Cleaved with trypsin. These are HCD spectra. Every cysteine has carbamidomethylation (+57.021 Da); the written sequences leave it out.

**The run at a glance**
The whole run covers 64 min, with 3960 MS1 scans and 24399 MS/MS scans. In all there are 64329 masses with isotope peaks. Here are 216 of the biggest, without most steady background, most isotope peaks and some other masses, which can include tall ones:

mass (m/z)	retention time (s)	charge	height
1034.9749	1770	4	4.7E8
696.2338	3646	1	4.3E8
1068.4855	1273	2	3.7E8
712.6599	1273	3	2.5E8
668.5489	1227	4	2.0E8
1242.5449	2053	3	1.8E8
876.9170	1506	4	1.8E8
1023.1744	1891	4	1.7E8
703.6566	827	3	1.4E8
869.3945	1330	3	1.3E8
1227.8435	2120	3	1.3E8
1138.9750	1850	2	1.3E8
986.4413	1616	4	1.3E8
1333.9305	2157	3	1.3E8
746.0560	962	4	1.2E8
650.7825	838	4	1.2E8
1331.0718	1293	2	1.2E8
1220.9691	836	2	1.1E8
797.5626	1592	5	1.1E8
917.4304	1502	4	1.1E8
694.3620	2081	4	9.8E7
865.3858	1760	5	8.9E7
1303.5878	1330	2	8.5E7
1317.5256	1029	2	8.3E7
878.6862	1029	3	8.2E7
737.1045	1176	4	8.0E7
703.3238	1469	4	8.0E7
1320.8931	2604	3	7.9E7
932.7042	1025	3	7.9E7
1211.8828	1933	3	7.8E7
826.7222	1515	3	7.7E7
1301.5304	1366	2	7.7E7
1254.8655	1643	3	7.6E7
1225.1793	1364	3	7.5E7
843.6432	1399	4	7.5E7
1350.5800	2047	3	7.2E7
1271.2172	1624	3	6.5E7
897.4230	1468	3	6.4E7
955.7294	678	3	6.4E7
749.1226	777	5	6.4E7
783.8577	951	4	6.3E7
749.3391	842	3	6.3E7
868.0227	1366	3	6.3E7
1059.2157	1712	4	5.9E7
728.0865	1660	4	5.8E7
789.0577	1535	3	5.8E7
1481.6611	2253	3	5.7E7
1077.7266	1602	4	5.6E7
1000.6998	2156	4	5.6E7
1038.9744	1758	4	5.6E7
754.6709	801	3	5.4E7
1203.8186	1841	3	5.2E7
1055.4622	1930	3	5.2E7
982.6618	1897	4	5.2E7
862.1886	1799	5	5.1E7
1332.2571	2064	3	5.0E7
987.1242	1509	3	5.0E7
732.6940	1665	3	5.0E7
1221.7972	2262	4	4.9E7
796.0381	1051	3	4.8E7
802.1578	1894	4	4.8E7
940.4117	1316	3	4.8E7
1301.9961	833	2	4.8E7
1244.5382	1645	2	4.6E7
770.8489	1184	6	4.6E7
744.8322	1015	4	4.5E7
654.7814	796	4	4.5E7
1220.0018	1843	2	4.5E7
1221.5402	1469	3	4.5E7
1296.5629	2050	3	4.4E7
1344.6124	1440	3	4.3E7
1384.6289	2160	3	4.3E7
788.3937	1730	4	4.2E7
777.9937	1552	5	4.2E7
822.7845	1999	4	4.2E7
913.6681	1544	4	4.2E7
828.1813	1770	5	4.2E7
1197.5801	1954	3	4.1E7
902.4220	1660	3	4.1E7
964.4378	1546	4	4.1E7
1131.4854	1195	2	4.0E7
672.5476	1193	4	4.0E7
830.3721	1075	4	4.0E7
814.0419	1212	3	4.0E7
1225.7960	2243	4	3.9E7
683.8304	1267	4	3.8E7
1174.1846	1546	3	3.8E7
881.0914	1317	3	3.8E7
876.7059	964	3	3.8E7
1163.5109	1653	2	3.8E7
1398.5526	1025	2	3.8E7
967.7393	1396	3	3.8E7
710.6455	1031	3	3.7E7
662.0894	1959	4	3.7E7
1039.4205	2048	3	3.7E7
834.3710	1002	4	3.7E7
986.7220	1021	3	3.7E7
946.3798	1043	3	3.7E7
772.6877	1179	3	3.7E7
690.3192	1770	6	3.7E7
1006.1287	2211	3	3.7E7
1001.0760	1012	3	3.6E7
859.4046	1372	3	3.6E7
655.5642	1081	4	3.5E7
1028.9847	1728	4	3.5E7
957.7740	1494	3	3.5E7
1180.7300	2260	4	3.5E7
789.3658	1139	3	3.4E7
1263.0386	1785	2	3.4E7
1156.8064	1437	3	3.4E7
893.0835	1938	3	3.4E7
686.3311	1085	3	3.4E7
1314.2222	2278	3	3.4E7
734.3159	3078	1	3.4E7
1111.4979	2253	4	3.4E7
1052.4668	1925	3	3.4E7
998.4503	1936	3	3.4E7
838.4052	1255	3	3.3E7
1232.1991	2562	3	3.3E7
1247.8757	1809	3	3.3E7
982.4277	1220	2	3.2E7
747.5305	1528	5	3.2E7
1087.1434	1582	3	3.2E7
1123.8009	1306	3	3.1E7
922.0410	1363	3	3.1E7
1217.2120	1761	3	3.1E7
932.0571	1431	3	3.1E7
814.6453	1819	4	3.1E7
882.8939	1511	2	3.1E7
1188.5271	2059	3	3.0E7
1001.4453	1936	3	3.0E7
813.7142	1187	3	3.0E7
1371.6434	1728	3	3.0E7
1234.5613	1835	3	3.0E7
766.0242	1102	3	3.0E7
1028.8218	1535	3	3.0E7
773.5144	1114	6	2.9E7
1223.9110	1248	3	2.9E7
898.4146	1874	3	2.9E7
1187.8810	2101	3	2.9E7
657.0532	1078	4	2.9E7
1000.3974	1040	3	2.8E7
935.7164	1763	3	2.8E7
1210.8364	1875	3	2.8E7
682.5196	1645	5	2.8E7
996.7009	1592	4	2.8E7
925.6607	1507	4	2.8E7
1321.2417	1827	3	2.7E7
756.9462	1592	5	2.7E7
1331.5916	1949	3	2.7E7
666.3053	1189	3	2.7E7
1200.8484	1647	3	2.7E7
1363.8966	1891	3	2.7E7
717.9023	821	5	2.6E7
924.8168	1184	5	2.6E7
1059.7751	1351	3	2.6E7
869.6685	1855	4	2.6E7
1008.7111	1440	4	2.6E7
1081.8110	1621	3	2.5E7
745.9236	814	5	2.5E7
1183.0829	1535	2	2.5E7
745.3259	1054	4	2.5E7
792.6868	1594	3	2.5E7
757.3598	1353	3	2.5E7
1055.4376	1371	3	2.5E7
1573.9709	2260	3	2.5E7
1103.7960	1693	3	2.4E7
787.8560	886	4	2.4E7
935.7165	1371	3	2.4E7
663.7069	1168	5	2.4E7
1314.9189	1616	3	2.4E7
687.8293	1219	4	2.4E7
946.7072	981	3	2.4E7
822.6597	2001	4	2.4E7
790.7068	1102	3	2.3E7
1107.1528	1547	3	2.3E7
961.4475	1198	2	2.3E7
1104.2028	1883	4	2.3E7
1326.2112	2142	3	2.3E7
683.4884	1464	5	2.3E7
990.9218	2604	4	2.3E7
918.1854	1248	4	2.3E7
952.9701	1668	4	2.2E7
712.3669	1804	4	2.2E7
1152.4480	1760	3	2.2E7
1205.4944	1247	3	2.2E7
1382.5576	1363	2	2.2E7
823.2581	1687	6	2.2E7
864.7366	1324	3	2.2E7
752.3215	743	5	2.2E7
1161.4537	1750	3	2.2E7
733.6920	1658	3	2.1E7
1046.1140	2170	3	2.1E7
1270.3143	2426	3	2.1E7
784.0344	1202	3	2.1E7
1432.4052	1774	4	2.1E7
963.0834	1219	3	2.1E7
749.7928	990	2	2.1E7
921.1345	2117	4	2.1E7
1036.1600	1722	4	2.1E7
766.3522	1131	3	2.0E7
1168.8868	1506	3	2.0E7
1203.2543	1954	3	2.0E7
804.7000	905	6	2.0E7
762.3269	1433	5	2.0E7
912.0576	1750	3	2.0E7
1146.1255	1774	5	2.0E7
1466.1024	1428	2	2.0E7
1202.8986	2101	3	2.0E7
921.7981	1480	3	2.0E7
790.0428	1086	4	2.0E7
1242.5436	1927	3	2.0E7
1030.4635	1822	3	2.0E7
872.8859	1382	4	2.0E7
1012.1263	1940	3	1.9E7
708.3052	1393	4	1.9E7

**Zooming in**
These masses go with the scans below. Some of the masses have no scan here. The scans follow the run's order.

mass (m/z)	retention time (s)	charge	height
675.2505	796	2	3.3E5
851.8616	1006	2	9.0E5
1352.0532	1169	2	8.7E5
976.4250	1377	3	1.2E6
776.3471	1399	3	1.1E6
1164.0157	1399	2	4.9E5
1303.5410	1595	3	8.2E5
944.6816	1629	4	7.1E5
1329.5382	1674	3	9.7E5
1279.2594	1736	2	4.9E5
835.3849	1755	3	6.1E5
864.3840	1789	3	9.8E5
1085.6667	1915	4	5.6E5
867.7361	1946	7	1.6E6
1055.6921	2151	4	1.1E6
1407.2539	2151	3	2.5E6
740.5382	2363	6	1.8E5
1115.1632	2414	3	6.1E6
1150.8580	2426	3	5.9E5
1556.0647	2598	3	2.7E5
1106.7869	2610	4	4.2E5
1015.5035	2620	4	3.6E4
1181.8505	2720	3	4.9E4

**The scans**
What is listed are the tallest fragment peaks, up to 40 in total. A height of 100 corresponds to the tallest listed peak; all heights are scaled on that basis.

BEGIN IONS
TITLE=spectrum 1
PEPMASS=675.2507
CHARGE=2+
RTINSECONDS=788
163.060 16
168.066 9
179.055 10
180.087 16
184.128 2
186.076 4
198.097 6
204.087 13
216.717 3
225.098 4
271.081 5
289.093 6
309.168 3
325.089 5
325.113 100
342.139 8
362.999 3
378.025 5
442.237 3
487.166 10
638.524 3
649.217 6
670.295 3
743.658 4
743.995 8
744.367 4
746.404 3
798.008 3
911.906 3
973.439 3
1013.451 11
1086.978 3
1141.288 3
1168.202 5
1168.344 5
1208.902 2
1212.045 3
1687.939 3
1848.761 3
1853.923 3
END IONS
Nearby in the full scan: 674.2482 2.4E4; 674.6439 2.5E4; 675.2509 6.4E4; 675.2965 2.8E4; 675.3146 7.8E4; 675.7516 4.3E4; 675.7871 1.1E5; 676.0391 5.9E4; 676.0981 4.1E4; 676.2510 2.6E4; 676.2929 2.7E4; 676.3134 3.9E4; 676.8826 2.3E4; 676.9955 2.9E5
Fragment matches: none
Ranked matches: not identified

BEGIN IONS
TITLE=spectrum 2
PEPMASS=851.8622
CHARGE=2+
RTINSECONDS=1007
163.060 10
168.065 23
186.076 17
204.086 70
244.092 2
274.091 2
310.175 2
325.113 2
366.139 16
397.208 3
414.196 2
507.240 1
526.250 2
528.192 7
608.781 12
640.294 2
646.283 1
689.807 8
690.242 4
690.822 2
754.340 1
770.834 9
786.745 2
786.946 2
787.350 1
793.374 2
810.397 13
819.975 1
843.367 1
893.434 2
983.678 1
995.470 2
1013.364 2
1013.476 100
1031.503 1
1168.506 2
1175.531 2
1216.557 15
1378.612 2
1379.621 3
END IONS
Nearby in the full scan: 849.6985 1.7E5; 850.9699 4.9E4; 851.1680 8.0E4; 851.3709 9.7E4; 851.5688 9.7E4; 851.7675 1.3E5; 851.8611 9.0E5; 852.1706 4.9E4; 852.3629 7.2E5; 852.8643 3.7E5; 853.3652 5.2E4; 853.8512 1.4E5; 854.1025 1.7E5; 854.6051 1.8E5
Fragment matches: y2 +YK = 310.175, y3 +S = 397.208, y4 +E = 526.250, y5 +N = 640.294, b4 = 414.196, b6-H2O = 646.283, HexNAc-2H2O oxonium = 168.065, HexNAc-H2O oxonium = 186.076, HexNAc oxonium = 204.086, HexHexNAc oxonium = 366.139, Y1++ = 507.240, Hex2HexNAc oxonium = 528.192, Y2++ = 608.781, Y3++ = 689.807, Y4++ = 770.834, Y0 = 810.397, Y1 = 1013.476, Y2 = 1216.557, Y3 = 1378.612, int NE = 244.092, Y3 isotope = 1379.621
Ranked matches:
* GIN[Glycan:HexNAc2Hex3]ESYK (probable, 90%)

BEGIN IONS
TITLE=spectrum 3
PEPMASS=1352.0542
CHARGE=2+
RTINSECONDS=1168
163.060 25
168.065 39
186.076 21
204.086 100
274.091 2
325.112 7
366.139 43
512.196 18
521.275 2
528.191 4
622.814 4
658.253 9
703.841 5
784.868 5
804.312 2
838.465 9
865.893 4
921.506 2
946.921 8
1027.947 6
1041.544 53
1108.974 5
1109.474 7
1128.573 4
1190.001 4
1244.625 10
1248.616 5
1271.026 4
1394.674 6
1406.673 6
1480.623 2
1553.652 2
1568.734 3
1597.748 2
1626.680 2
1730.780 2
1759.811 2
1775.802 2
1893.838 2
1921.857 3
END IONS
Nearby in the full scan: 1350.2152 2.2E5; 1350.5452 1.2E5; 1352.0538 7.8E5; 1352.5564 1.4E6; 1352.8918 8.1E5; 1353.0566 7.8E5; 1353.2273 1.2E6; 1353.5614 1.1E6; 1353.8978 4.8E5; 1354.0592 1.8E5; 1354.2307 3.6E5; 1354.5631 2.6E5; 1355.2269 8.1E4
Fragment matches: none
Ranked matches: unidentified

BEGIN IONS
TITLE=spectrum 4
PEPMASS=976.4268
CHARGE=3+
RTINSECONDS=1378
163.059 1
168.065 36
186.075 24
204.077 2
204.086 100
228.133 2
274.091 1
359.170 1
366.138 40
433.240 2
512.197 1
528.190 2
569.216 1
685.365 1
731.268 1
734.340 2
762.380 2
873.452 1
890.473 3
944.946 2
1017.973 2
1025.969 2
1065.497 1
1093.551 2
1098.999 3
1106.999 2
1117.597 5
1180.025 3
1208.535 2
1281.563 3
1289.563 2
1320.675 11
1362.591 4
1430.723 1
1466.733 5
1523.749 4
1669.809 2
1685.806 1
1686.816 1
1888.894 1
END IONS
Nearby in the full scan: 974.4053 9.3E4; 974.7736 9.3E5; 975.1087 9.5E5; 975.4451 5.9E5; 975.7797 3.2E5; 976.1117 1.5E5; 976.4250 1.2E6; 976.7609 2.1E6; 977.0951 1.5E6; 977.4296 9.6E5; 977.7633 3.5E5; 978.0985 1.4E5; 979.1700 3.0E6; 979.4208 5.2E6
Fragment matches: y4 = 433.240, y8 = 890.473, b2 +VQ = 228.133, b6 = 685.365, y8-NH3 = 873.452, HexNAc-2H2O oxonium = 168.065, HexNAc-H2O oxonium = 186.075, HexNAc oxonium = 204.086, HexHexNAc oxonium = 366.138, HexHexNAcFuc oxonium = 512.197, Hex2HexNAc oxonium = 528.190, Y2++ = 762.380, Y0 = 1117.597, Y1 = 1320.675, Y1+Fuc = 1466.733, Y2 = 1523.749, Y2+Fuc = 1669.809, Y3 = 1685.806, int PFN = 359.170, Y3 isotope = 1686.816
Ranked matches:
* VQPFN[Glycan:HexNAc5Hex4Fuc1]VTQGK (probable, 90%)

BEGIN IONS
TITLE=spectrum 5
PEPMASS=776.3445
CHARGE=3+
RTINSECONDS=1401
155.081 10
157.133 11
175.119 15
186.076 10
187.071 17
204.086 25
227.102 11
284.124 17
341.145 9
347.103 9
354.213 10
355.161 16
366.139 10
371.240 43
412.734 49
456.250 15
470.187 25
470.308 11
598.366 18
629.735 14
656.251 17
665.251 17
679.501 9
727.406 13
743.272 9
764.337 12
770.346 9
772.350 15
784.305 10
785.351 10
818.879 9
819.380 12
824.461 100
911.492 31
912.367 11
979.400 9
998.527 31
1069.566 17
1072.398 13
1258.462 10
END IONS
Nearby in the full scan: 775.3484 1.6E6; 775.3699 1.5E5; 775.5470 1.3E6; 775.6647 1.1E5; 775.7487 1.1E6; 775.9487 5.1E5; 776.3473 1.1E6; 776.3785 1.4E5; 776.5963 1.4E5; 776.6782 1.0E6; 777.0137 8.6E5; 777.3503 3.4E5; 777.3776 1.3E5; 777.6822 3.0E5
Fragment matches: y1 +R = 175.119, y3 +PV = 371.240, y4 +V = 470.308, y5 +Q = 598.366, y6 +E = 727.406, y7 +P = 824.461, y7++ = 412.734, y8 +S = 911.492, y8++ = 456.250, y9 +S = 998.527, y10 +A = 1069.566, b2 +AD = 187.071, b3 +P = 284.124, b4 +G = 341.145, b5 +E = 470.187, b7 +GE = 656.251, b8 +Q = 784.305, b9 +Q = 912.367, b10 +C = 1072.398, b12 +GE = 1258.462, y3-NH3 = 354.213, prec-H2O+++ = 770.346, int PG = 155.081, int PE = 227.102, int CGE = 347.103, int PEQ = 355.161
Ranked matches:
* ADPGEGEQQCGEASSPEQVPVR (secure, 99%)

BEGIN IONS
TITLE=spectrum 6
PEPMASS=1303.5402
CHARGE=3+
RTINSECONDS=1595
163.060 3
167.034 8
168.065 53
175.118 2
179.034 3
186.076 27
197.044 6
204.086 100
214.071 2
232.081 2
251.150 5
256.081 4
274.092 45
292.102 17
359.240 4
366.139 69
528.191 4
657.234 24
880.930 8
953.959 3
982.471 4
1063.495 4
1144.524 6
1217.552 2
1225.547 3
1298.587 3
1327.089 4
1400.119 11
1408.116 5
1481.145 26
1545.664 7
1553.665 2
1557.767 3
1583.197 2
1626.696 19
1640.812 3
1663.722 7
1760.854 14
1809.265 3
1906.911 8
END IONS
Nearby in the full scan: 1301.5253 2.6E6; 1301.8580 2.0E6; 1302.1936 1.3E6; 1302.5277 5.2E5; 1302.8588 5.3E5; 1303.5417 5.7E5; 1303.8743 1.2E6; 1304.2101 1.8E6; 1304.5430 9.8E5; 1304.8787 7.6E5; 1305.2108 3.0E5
Fragment matches: y1 +R = 175.118, y3 +AL = 359.240, b2 +LH = 251.150, HexNAc-2H2O oxonium = 168.065, HexNAc-H2O oxonium = 186.076, HexNAc oxonium = 204.086, NeuAc-H2O oxonium = 274.092, NeuAc oxonium = 292.102, HexHexNAc oxonium = 366.139, Hex2HexNAc oxonium = 528.191, HexHexNAcNeuAc oxonium = 657.234, Y1++ = 880.930, Y1+Fuc++ = 953.959, Y2++ = 982.471, Y3++ = 1063.495, Y4++ = 1144.524, Y5++ = 1225.547, Y0 = 1557.767, Y1 = 1760.854, Y1+Fuc = 1906.911
Ranked matches:
* LHVGNYN[Glycan:HexNAc4Hex5Fuc1NeuAc2]GTAGDALR (probable, 90%)

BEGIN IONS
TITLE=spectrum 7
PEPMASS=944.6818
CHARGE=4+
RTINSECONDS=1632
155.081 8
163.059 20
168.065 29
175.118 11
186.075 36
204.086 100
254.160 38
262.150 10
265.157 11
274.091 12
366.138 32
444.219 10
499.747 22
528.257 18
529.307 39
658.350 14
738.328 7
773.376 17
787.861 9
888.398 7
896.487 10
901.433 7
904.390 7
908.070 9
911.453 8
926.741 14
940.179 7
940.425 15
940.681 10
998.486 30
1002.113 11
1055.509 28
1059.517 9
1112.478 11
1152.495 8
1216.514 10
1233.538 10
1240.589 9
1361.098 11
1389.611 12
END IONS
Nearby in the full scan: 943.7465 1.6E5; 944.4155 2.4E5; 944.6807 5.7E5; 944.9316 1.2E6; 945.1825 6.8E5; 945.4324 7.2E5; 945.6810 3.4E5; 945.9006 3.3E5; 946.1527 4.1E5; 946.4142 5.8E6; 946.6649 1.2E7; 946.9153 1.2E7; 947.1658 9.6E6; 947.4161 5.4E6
Fragment matches: y1 +R = 175.118, y2 +S = 262.150, y5 +PGL = 529.307, y5++ = 265.157, y6 +E = 658.350, y7 +D = 773.376, y9 +GA = 901.433, y10 +P = 998.486, y10++ = 499.747, y11 +G = 1055.509, y11++ = 528.257, y13 +GQ = 1240.589, b2 +RP = 254.160, b8 = 904.390, b14++ = 738.328, b15++ +V = 787.861, b28++ = 1361.098, b29++ +G = 1389.611, b29+++ = 926.741, prec-H2O++++ = 940.179, prec-NH3++++ = 940.425, int GP = 155.081, prec-NH3++++ isotope = 940.681
Ranked matches:
* RPHPEDGDGQSLEGVSSSGDSAGLEAGQGPGADEPGLSR (probable, 90%)

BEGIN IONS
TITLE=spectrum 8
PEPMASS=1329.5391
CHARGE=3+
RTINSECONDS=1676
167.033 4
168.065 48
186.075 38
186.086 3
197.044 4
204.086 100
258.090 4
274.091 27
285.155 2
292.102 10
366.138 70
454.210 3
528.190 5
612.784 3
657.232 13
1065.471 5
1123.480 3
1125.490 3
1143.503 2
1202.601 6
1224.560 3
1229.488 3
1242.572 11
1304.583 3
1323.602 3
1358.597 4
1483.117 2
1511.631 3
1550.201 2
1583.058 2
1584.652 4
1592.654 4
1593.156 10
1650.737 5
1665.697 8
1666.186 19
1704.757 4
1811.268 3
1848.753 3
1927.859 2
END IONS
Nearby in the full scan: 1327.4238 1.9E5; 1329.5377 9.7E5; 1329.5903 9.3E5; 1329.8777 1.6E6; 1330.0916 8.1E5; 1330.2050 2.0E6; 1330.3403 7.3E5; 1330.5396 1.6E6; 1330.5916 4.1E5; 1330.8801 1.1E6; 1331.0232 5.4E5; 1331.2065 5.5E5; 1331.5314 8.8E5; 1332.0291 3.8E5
Fragment matches: none
Ranked matches: unknown

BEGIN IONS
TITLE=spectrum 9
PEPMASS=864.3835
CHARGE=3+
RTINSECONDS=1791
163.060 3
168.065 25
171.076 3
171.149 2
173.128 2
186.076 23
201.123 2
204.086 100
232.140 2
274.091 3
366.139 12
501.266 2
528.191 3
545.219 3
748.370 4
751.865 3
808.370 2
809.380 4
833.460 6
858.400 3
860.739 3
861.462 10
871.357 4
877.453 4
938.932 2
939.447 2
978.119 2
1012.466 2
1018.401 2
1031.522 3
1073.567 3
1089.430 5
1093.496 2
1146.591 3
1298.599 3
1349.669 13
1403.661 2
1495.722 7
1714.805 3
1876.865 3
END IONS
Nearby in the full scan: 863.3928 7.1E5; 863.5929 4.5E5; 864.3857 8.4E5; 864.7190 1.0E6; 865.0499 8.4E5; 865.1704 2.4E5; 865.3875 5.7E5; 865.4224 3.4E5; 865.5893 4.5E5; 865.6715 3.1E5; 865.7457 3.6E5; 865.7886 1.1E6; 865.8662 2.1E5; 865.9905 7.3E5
Fragment matches: none
Ranked matches: no reliable match

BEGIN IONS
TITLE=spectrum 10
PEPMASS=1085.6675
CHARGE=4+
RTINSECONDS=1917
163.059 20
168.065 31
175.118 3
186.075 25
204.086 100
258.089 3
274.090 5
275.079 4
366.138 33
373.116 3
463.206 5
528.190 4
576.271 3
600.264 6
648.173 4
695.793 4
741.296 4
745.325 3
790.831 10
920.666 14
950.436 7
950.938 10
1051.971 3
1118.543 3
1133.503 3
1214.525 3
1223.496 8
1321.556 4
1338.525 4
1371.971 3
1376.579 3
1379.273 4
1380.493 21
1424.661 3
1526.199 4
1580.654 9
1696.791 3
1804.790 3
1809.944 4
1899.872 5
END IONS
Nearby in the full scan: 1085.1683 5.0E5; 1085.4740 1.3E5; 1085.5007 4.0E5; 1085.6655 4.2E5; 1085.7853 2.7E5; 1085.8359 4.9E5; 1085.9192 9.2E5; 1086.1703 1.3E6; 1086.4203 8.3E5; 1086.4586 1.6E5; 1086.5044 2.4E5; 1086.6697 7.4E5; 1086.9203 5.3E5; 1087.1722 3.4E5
Fragment matches: y1 +R = 175.118, y3 +CQ = 463.206, y4 +H = 600.264, y10 = 1223.496, y11 +D = 1338.525, y23++ = 1380.493, y23+++ = 920.666, b2 +CN = 275.079, b12 = 1321.556, b13++ +C = 741.296, b14 +V = 1580.654, b14++ = 790.831, y23-NH3++ = 1371.971, int PCD = 373.116, int PCDCN[Deamidated] = 648.173
Ranked matches:
* CNAGFFHTLSGECVPCDCN[Deamidated]GNSNECLDGSGYCVHCQR (uncertain, 60%)
* CNAGFFHTLSGECVPCDCNGNSN[Deamidated]ECLDGSGYCVHCQR (outside chance, 10%)
* CNAGFFHTLSGECVPCDCNGN[Deamidated]SNECLDGSGYCVHCQR (outside chance, 10%)

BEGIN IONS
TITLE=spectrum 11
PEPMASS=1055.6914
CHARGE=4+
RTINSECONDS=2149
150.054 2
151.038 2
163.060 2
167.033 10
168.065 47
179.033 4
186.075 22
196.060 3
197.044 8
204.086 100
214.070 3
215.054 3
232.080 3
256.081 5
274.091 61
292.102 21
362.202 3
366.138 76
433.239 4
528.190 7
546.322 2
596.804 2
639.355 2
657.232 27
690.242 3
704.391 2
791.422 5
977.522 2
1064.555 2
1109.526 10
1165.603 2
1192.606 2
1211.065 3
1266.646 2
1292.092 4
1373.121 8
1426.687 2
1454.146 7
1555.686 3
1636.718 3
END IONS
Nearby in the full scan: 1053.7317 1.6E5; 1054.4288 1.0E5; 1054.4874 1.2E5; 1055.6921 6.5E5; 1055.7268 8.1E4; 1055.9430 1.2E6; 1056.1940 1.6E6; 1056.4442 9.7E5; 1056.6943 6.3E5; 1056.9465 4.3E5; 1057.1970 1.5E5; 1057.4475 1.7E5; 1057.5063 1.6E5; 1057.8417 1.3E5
Fragment matches: y3 +NTK = 362.202, y4 +A = 433.239, y5 +L = 546.322, y7 +SA = 704.391, y8 +S = 791.422, y10 +SV = 977.522, y11 +S = 1064.555, y12 +T = 1165.603, y13 +T = 1266.646, y14 +C = 1426.687, HexNAc-2H2O oxonium = 168.065, HexNAc-H2O oxonium = 186.075, HexNAc oxonium = 204.086, NeuAc-H2O oxonium = 274.091, NeuAc oxonium = 292.102, HexHexNAc oxonium = 366.138, Hex2HexNAc oxonium = 528.190, HexHexNAcNeuAc oxonium = 657.232, Y1++ = 1109.526, Y2++ = 1211.065, Y3++ = 1292.092, Y4++ = 1373.121, Y5++ = 1454.146
Ranked matches:
* VIDFN[Glycan:HexNAc4Hex5NeuAc2]CTTSSVSSALANTK (probable, 90%)

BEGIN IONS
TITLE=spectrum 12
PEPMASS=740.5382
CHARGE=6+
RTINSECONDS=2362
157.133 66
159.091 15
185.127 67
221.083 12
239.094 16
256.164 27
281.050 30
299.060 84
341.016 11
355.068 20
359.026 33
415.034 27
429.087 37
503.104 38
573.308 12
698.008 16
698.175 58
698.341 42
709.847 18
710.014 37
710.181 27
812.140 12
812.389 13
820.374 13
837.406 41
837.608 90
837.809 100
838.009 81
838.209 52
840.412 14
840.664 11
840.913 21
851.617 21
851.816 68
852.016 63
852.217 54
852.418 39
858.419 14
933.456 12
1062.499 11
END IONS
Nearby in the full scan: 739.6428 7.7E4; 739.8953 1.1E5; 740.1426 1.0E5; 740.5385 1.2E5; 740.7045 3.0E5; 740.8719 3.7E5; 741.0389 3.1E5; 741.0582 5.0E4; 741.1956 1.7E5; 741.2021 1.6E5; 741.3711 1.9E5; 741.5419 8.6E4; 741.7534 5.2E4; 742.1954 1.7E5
Fragment matches: y5 = 573.308, y7 +CS = 820.374, y8 +L = 933.456, y9 +E = 1062.499, y36^6 = 698.008, y37^6 +A = 709.847, b2 +AL = 185.127, b3 +A = 256.164, a2 = 157.133, imm. W = 159.091, y36^6 isotope = 698.175, y36^6 2nd isotope = 698.341, y37^6 isotope = 710.014, y37^6 2nd isotope = 710.181
Ranked matches:
* ALAPTWEQLALGLEHSETVKIGKVDCTQHYELCSGNQVR (uncertain, 60%)

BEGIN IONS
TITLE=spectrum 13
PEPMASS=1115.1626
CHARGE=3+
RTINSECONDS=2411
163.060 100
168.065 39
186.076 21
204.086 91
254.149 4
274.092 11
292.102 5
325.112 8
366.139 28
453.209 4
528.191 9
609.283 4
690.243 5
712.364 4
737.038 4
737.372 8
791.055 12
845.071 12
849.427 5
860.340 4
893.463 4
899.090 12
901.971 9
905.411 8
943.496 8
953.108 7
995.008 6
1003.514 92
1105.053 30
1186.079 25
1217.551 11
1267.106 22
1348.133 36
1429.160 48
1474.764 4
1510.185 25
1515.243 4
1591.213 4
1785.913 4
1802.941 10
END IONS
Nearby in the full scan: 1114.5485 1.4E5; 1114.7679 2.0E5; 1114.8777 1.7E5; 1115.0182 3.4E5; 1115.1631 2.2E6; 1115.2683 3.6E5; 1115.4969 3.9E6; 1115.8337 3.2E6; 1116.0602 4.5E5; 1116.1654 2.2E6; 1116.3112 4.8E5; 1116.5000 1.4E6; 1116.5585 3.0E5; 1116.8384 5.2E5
Fragment matches: none
Ranked matches: none found

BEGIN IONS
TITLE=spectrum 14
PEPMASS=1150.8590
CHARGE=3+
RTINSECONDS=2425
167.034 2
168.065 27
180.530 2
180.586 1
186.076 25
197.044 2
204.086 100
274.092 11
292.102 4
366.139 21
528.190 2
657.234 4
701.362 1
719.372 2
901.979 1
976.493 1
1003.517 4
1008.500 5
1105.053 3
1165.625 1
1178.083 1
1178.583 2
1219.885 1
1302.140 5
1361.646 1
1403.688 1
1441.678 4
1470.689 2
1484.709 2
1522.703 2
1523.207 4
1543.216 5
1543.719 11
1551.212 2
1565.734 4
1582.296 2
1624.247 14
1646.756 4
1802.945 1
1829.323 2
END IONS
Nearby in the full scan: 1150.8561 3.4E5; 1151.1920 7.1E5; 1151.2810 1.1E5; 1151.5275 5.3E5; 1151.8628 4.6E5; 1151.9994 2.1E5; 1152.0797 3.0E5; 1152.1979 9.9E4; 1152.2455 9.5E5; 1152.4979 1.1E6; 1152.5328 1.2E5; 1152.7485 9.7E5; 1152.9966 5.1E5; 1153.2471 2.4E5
Fragment matches: none
Ranked matches: none found

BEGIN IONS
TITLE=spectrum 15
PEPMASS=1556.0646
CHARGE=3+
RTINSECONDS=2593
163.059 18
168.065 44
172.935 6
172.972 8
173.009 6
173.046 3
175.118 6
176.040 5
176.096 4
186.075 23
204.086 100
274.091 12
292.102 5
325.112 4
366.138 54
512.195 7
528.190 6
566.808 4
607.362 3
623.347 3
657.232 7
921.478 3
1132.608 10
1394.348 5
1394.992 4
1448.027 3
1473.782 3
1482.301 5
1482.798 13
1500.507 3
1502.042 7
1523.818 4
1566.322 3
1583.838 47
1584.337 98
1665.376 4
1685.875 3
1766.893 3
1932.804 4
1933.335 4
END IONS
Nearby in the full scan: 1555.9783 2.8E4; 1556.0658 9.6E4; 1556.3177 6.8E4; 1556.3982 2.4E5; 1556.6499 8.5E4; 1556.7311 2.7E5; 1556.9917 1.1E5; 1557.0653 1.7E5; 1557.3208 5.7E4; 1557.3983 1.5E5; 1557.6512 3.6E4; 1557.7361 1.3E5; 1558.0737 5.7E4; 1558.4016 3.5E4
Fragment matches: none
Ranked matches: no reliable match

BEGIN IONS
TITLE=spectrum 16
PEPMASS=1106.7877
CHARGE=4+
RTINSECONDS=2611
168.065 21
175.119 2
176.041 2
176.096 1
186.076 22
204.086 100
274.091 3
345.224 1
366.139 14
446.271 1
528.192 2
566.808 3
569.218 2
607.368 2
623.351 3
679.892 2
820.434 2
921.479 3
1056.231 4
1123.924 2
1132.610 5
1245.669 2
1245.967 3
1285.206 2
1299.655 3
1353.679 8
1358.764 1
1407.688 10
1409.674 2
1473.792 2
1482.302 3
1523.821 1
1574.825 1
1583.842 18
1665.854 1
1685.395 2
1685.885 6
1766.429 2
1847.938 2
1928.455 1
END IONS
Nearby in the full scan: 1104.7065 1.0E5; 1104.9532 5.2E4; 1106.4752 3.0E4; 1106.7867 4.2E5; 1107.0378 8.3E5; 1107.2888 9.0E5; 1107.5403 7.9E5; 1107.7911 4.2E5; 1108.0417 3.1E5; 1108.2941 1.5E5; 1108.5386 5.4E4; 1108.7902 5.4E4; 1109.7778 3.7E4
Fragment matches: y1 +R = 175.119, y3 +GL = 345.224, y4 +T = 446.271, y7 +CTL = 820.434, y8 +T = 921.479, b5 = 607.368, b10 = 1132.610, b10++ = 566.808, b11++ +L = 623.351, b12++ +L = 679.892, HexNAc-2H2O oxonium = 168.065, HexNAc-H2O oxonium = 186.076, HexNAc oxonium = 204.086, HexHexNAc oxonium = 366.139, Hex2HexNAc oxonium = 528.192, Y1+++ = 1056.231, Y2+++ = 1123.924, Y0++ = 1482.302, Y1++ = 1583.842, Y2++ = 1685.395, Y5++ = 1928.455, Y2++ isotope = 1685.885
Ranked matches:
* LSLHRPALEDLLLGSEAN[Glycan:HexNAc4Hex4]LTCTLTGLR (probable, 90%)

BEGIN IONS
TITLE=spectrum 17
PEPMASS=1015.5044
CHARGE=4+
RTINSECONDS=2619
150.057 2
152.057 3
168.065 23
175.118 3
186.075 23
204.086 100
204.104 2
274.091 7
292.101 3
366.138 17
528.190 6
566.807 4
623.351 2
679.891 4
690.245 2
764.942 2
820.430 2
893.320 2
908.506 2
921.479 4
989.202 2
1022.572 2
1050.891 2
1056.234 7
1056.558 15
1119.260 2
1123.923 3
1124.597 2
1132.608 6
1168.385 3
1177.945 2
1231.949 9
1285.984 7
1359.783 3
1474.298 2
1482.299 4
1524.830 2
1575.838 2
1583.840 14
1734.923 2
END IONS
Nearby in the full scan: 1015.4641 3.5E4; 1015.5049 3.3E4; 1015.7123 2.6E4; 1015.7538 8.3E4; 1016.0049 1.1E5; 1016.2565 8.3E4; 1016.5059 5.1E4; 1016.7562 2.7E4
Fragment matches: y1 +R = 175.118, y7 = 820.430, y8 +T = 921.479, b10 = 1132.608, b10++ = 566.807, b11++ +L = 623.351, b12++ +L = 679.891, b14++ +LG = 764.942, b17++ +SEA = 908.506, HexNAc-2H2O oxonium = 168.065, HexNAc-H2O oxonium = 186.075, HexNAc oxonium = 204.086, HexHexNAc oxonium = 366.138, Hex2HexNAc oxonium = 528.190, Y1+++ = 1056.234, Y2+++ = 1123.923, Y3+++ = 1177.945, Y4+++ = 1231.949, Y5+++ = 1285.984, Y0++ = 1482.299, Y1++ = 1583.840
Ranked matches:
* LSLHRPALEDLLLGSEANLTCTLTGLR carrying about 1095 Da of N-glycan of unsettled composition (probable, 90%)

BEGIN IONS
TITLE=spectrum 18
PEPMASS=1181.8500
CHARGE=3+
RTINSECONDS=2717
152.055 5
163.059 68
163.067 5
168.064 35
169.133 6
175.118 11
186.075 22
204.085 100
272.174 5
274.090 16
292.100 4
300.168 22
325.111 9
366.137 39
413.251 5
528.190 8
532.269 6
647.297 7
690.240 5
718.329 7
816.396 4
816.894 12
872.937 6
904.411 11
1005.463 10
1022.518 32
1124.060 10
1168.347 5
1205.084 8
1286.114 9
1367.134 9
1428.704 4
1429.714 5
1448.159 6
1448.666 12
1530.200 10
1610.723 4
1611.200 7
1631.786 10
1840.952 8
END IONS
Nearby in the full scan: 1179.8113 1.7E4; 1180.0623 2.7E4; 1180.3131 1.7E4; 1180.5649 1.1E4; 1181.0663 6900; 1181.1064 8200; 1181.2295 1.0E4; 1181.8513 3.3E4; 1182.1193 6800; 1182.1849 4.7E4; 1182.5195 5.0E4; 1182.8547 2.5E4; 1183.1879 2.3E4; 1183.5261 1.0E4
Fragment matches: y1 +R = 175.118, y4 +LED = 532.269, y5 +D = 647.297, y6 +A = 718.329, y7 +W = 904.411, y8 +T = 1005.463, y12 = 1428.704, b2 +LW = 300.168, b3 +L = 413.251, a2 = 272.174, HexNAc-2H2O oxonium = 168.064, HexNAc-H2O oxonium = 186.075, HexNAc oxonium = 204.085, HexHexNAc oxonium = 366.137, Hex2HexNAc oxonium = 528.190, Y1++ = 1022.518, Y2++ = 1124.060, Y3++ = 1205.084, Y4++ = 1286.114, Y5++ = 1367.134, Y0 = 1840.952, y12 isotope = 1429.714
Ranked matches:
* LWLPVNLTWADLEDR with an N-glycan of about 1703 Da, composition not settled (probable, 90%)

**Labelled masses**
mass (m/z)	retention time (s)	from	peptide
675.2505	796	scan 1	not assigned
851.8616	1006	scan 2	GIN[Glycan:HexNAc2Hex3]ESYK
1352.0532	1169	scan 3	not assigned
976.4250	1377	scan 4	VQPFN[Glycan:HexNAc5Hex4Fuc1]VTQGK
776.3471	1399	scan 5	ADPGEGEQQCGEASSPEQVPVR
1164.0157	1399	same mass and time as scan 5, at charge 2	ADPGEGEQQCGEASSPEQVPVR
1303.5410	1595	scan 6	LHVGNYN[Glycan:HexNAc4Hex5Fuc1NeuAc2]GTAGDALR
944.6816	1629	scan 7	RPHPEDGDGQSLEGVSSSGDSAGLEAGQGPGADEPGLSR
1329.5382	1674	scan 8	not assigned
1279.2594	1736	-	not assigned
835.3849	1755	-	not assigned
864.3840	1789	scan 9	not assigned
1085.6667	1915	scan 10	CNAGFFHTLSGECVPCDCN[Deamidated]GNSNECLDGSGYCVHCQR (uncertain)
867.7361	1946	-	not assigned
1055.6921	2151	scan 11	VIDFN[Glycan:HexNAc4Hex5NeuAc2]CTTSSVSSALANTK
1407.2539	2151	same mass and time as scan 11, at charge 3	VIDFN[Glycan:HexNAc4Hex5NeuAc2]CTTSSVSSALANTK
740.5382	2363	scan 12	ALAPTWEQLALGLEHSETVKIGKVDCTQHYELCSGNQVR (uncertain)
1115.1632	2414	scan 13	not assigned
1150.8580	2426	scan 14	not assigned
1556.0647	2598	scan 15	not assigned
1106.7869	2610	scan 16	LSLHRPALEDLLLGSEAN[Glycan:HexNAc4Hex4]LTCTLTGLR
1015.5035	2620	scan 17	LSLHRPALEDLLLGSEANLTCTLTGLR plus an N-glycan near 1095 Da; its composition is open
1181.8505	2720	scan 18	LWLPVNLTWADLEDR carrying about 1703 Da of N-glycan of unsettled composition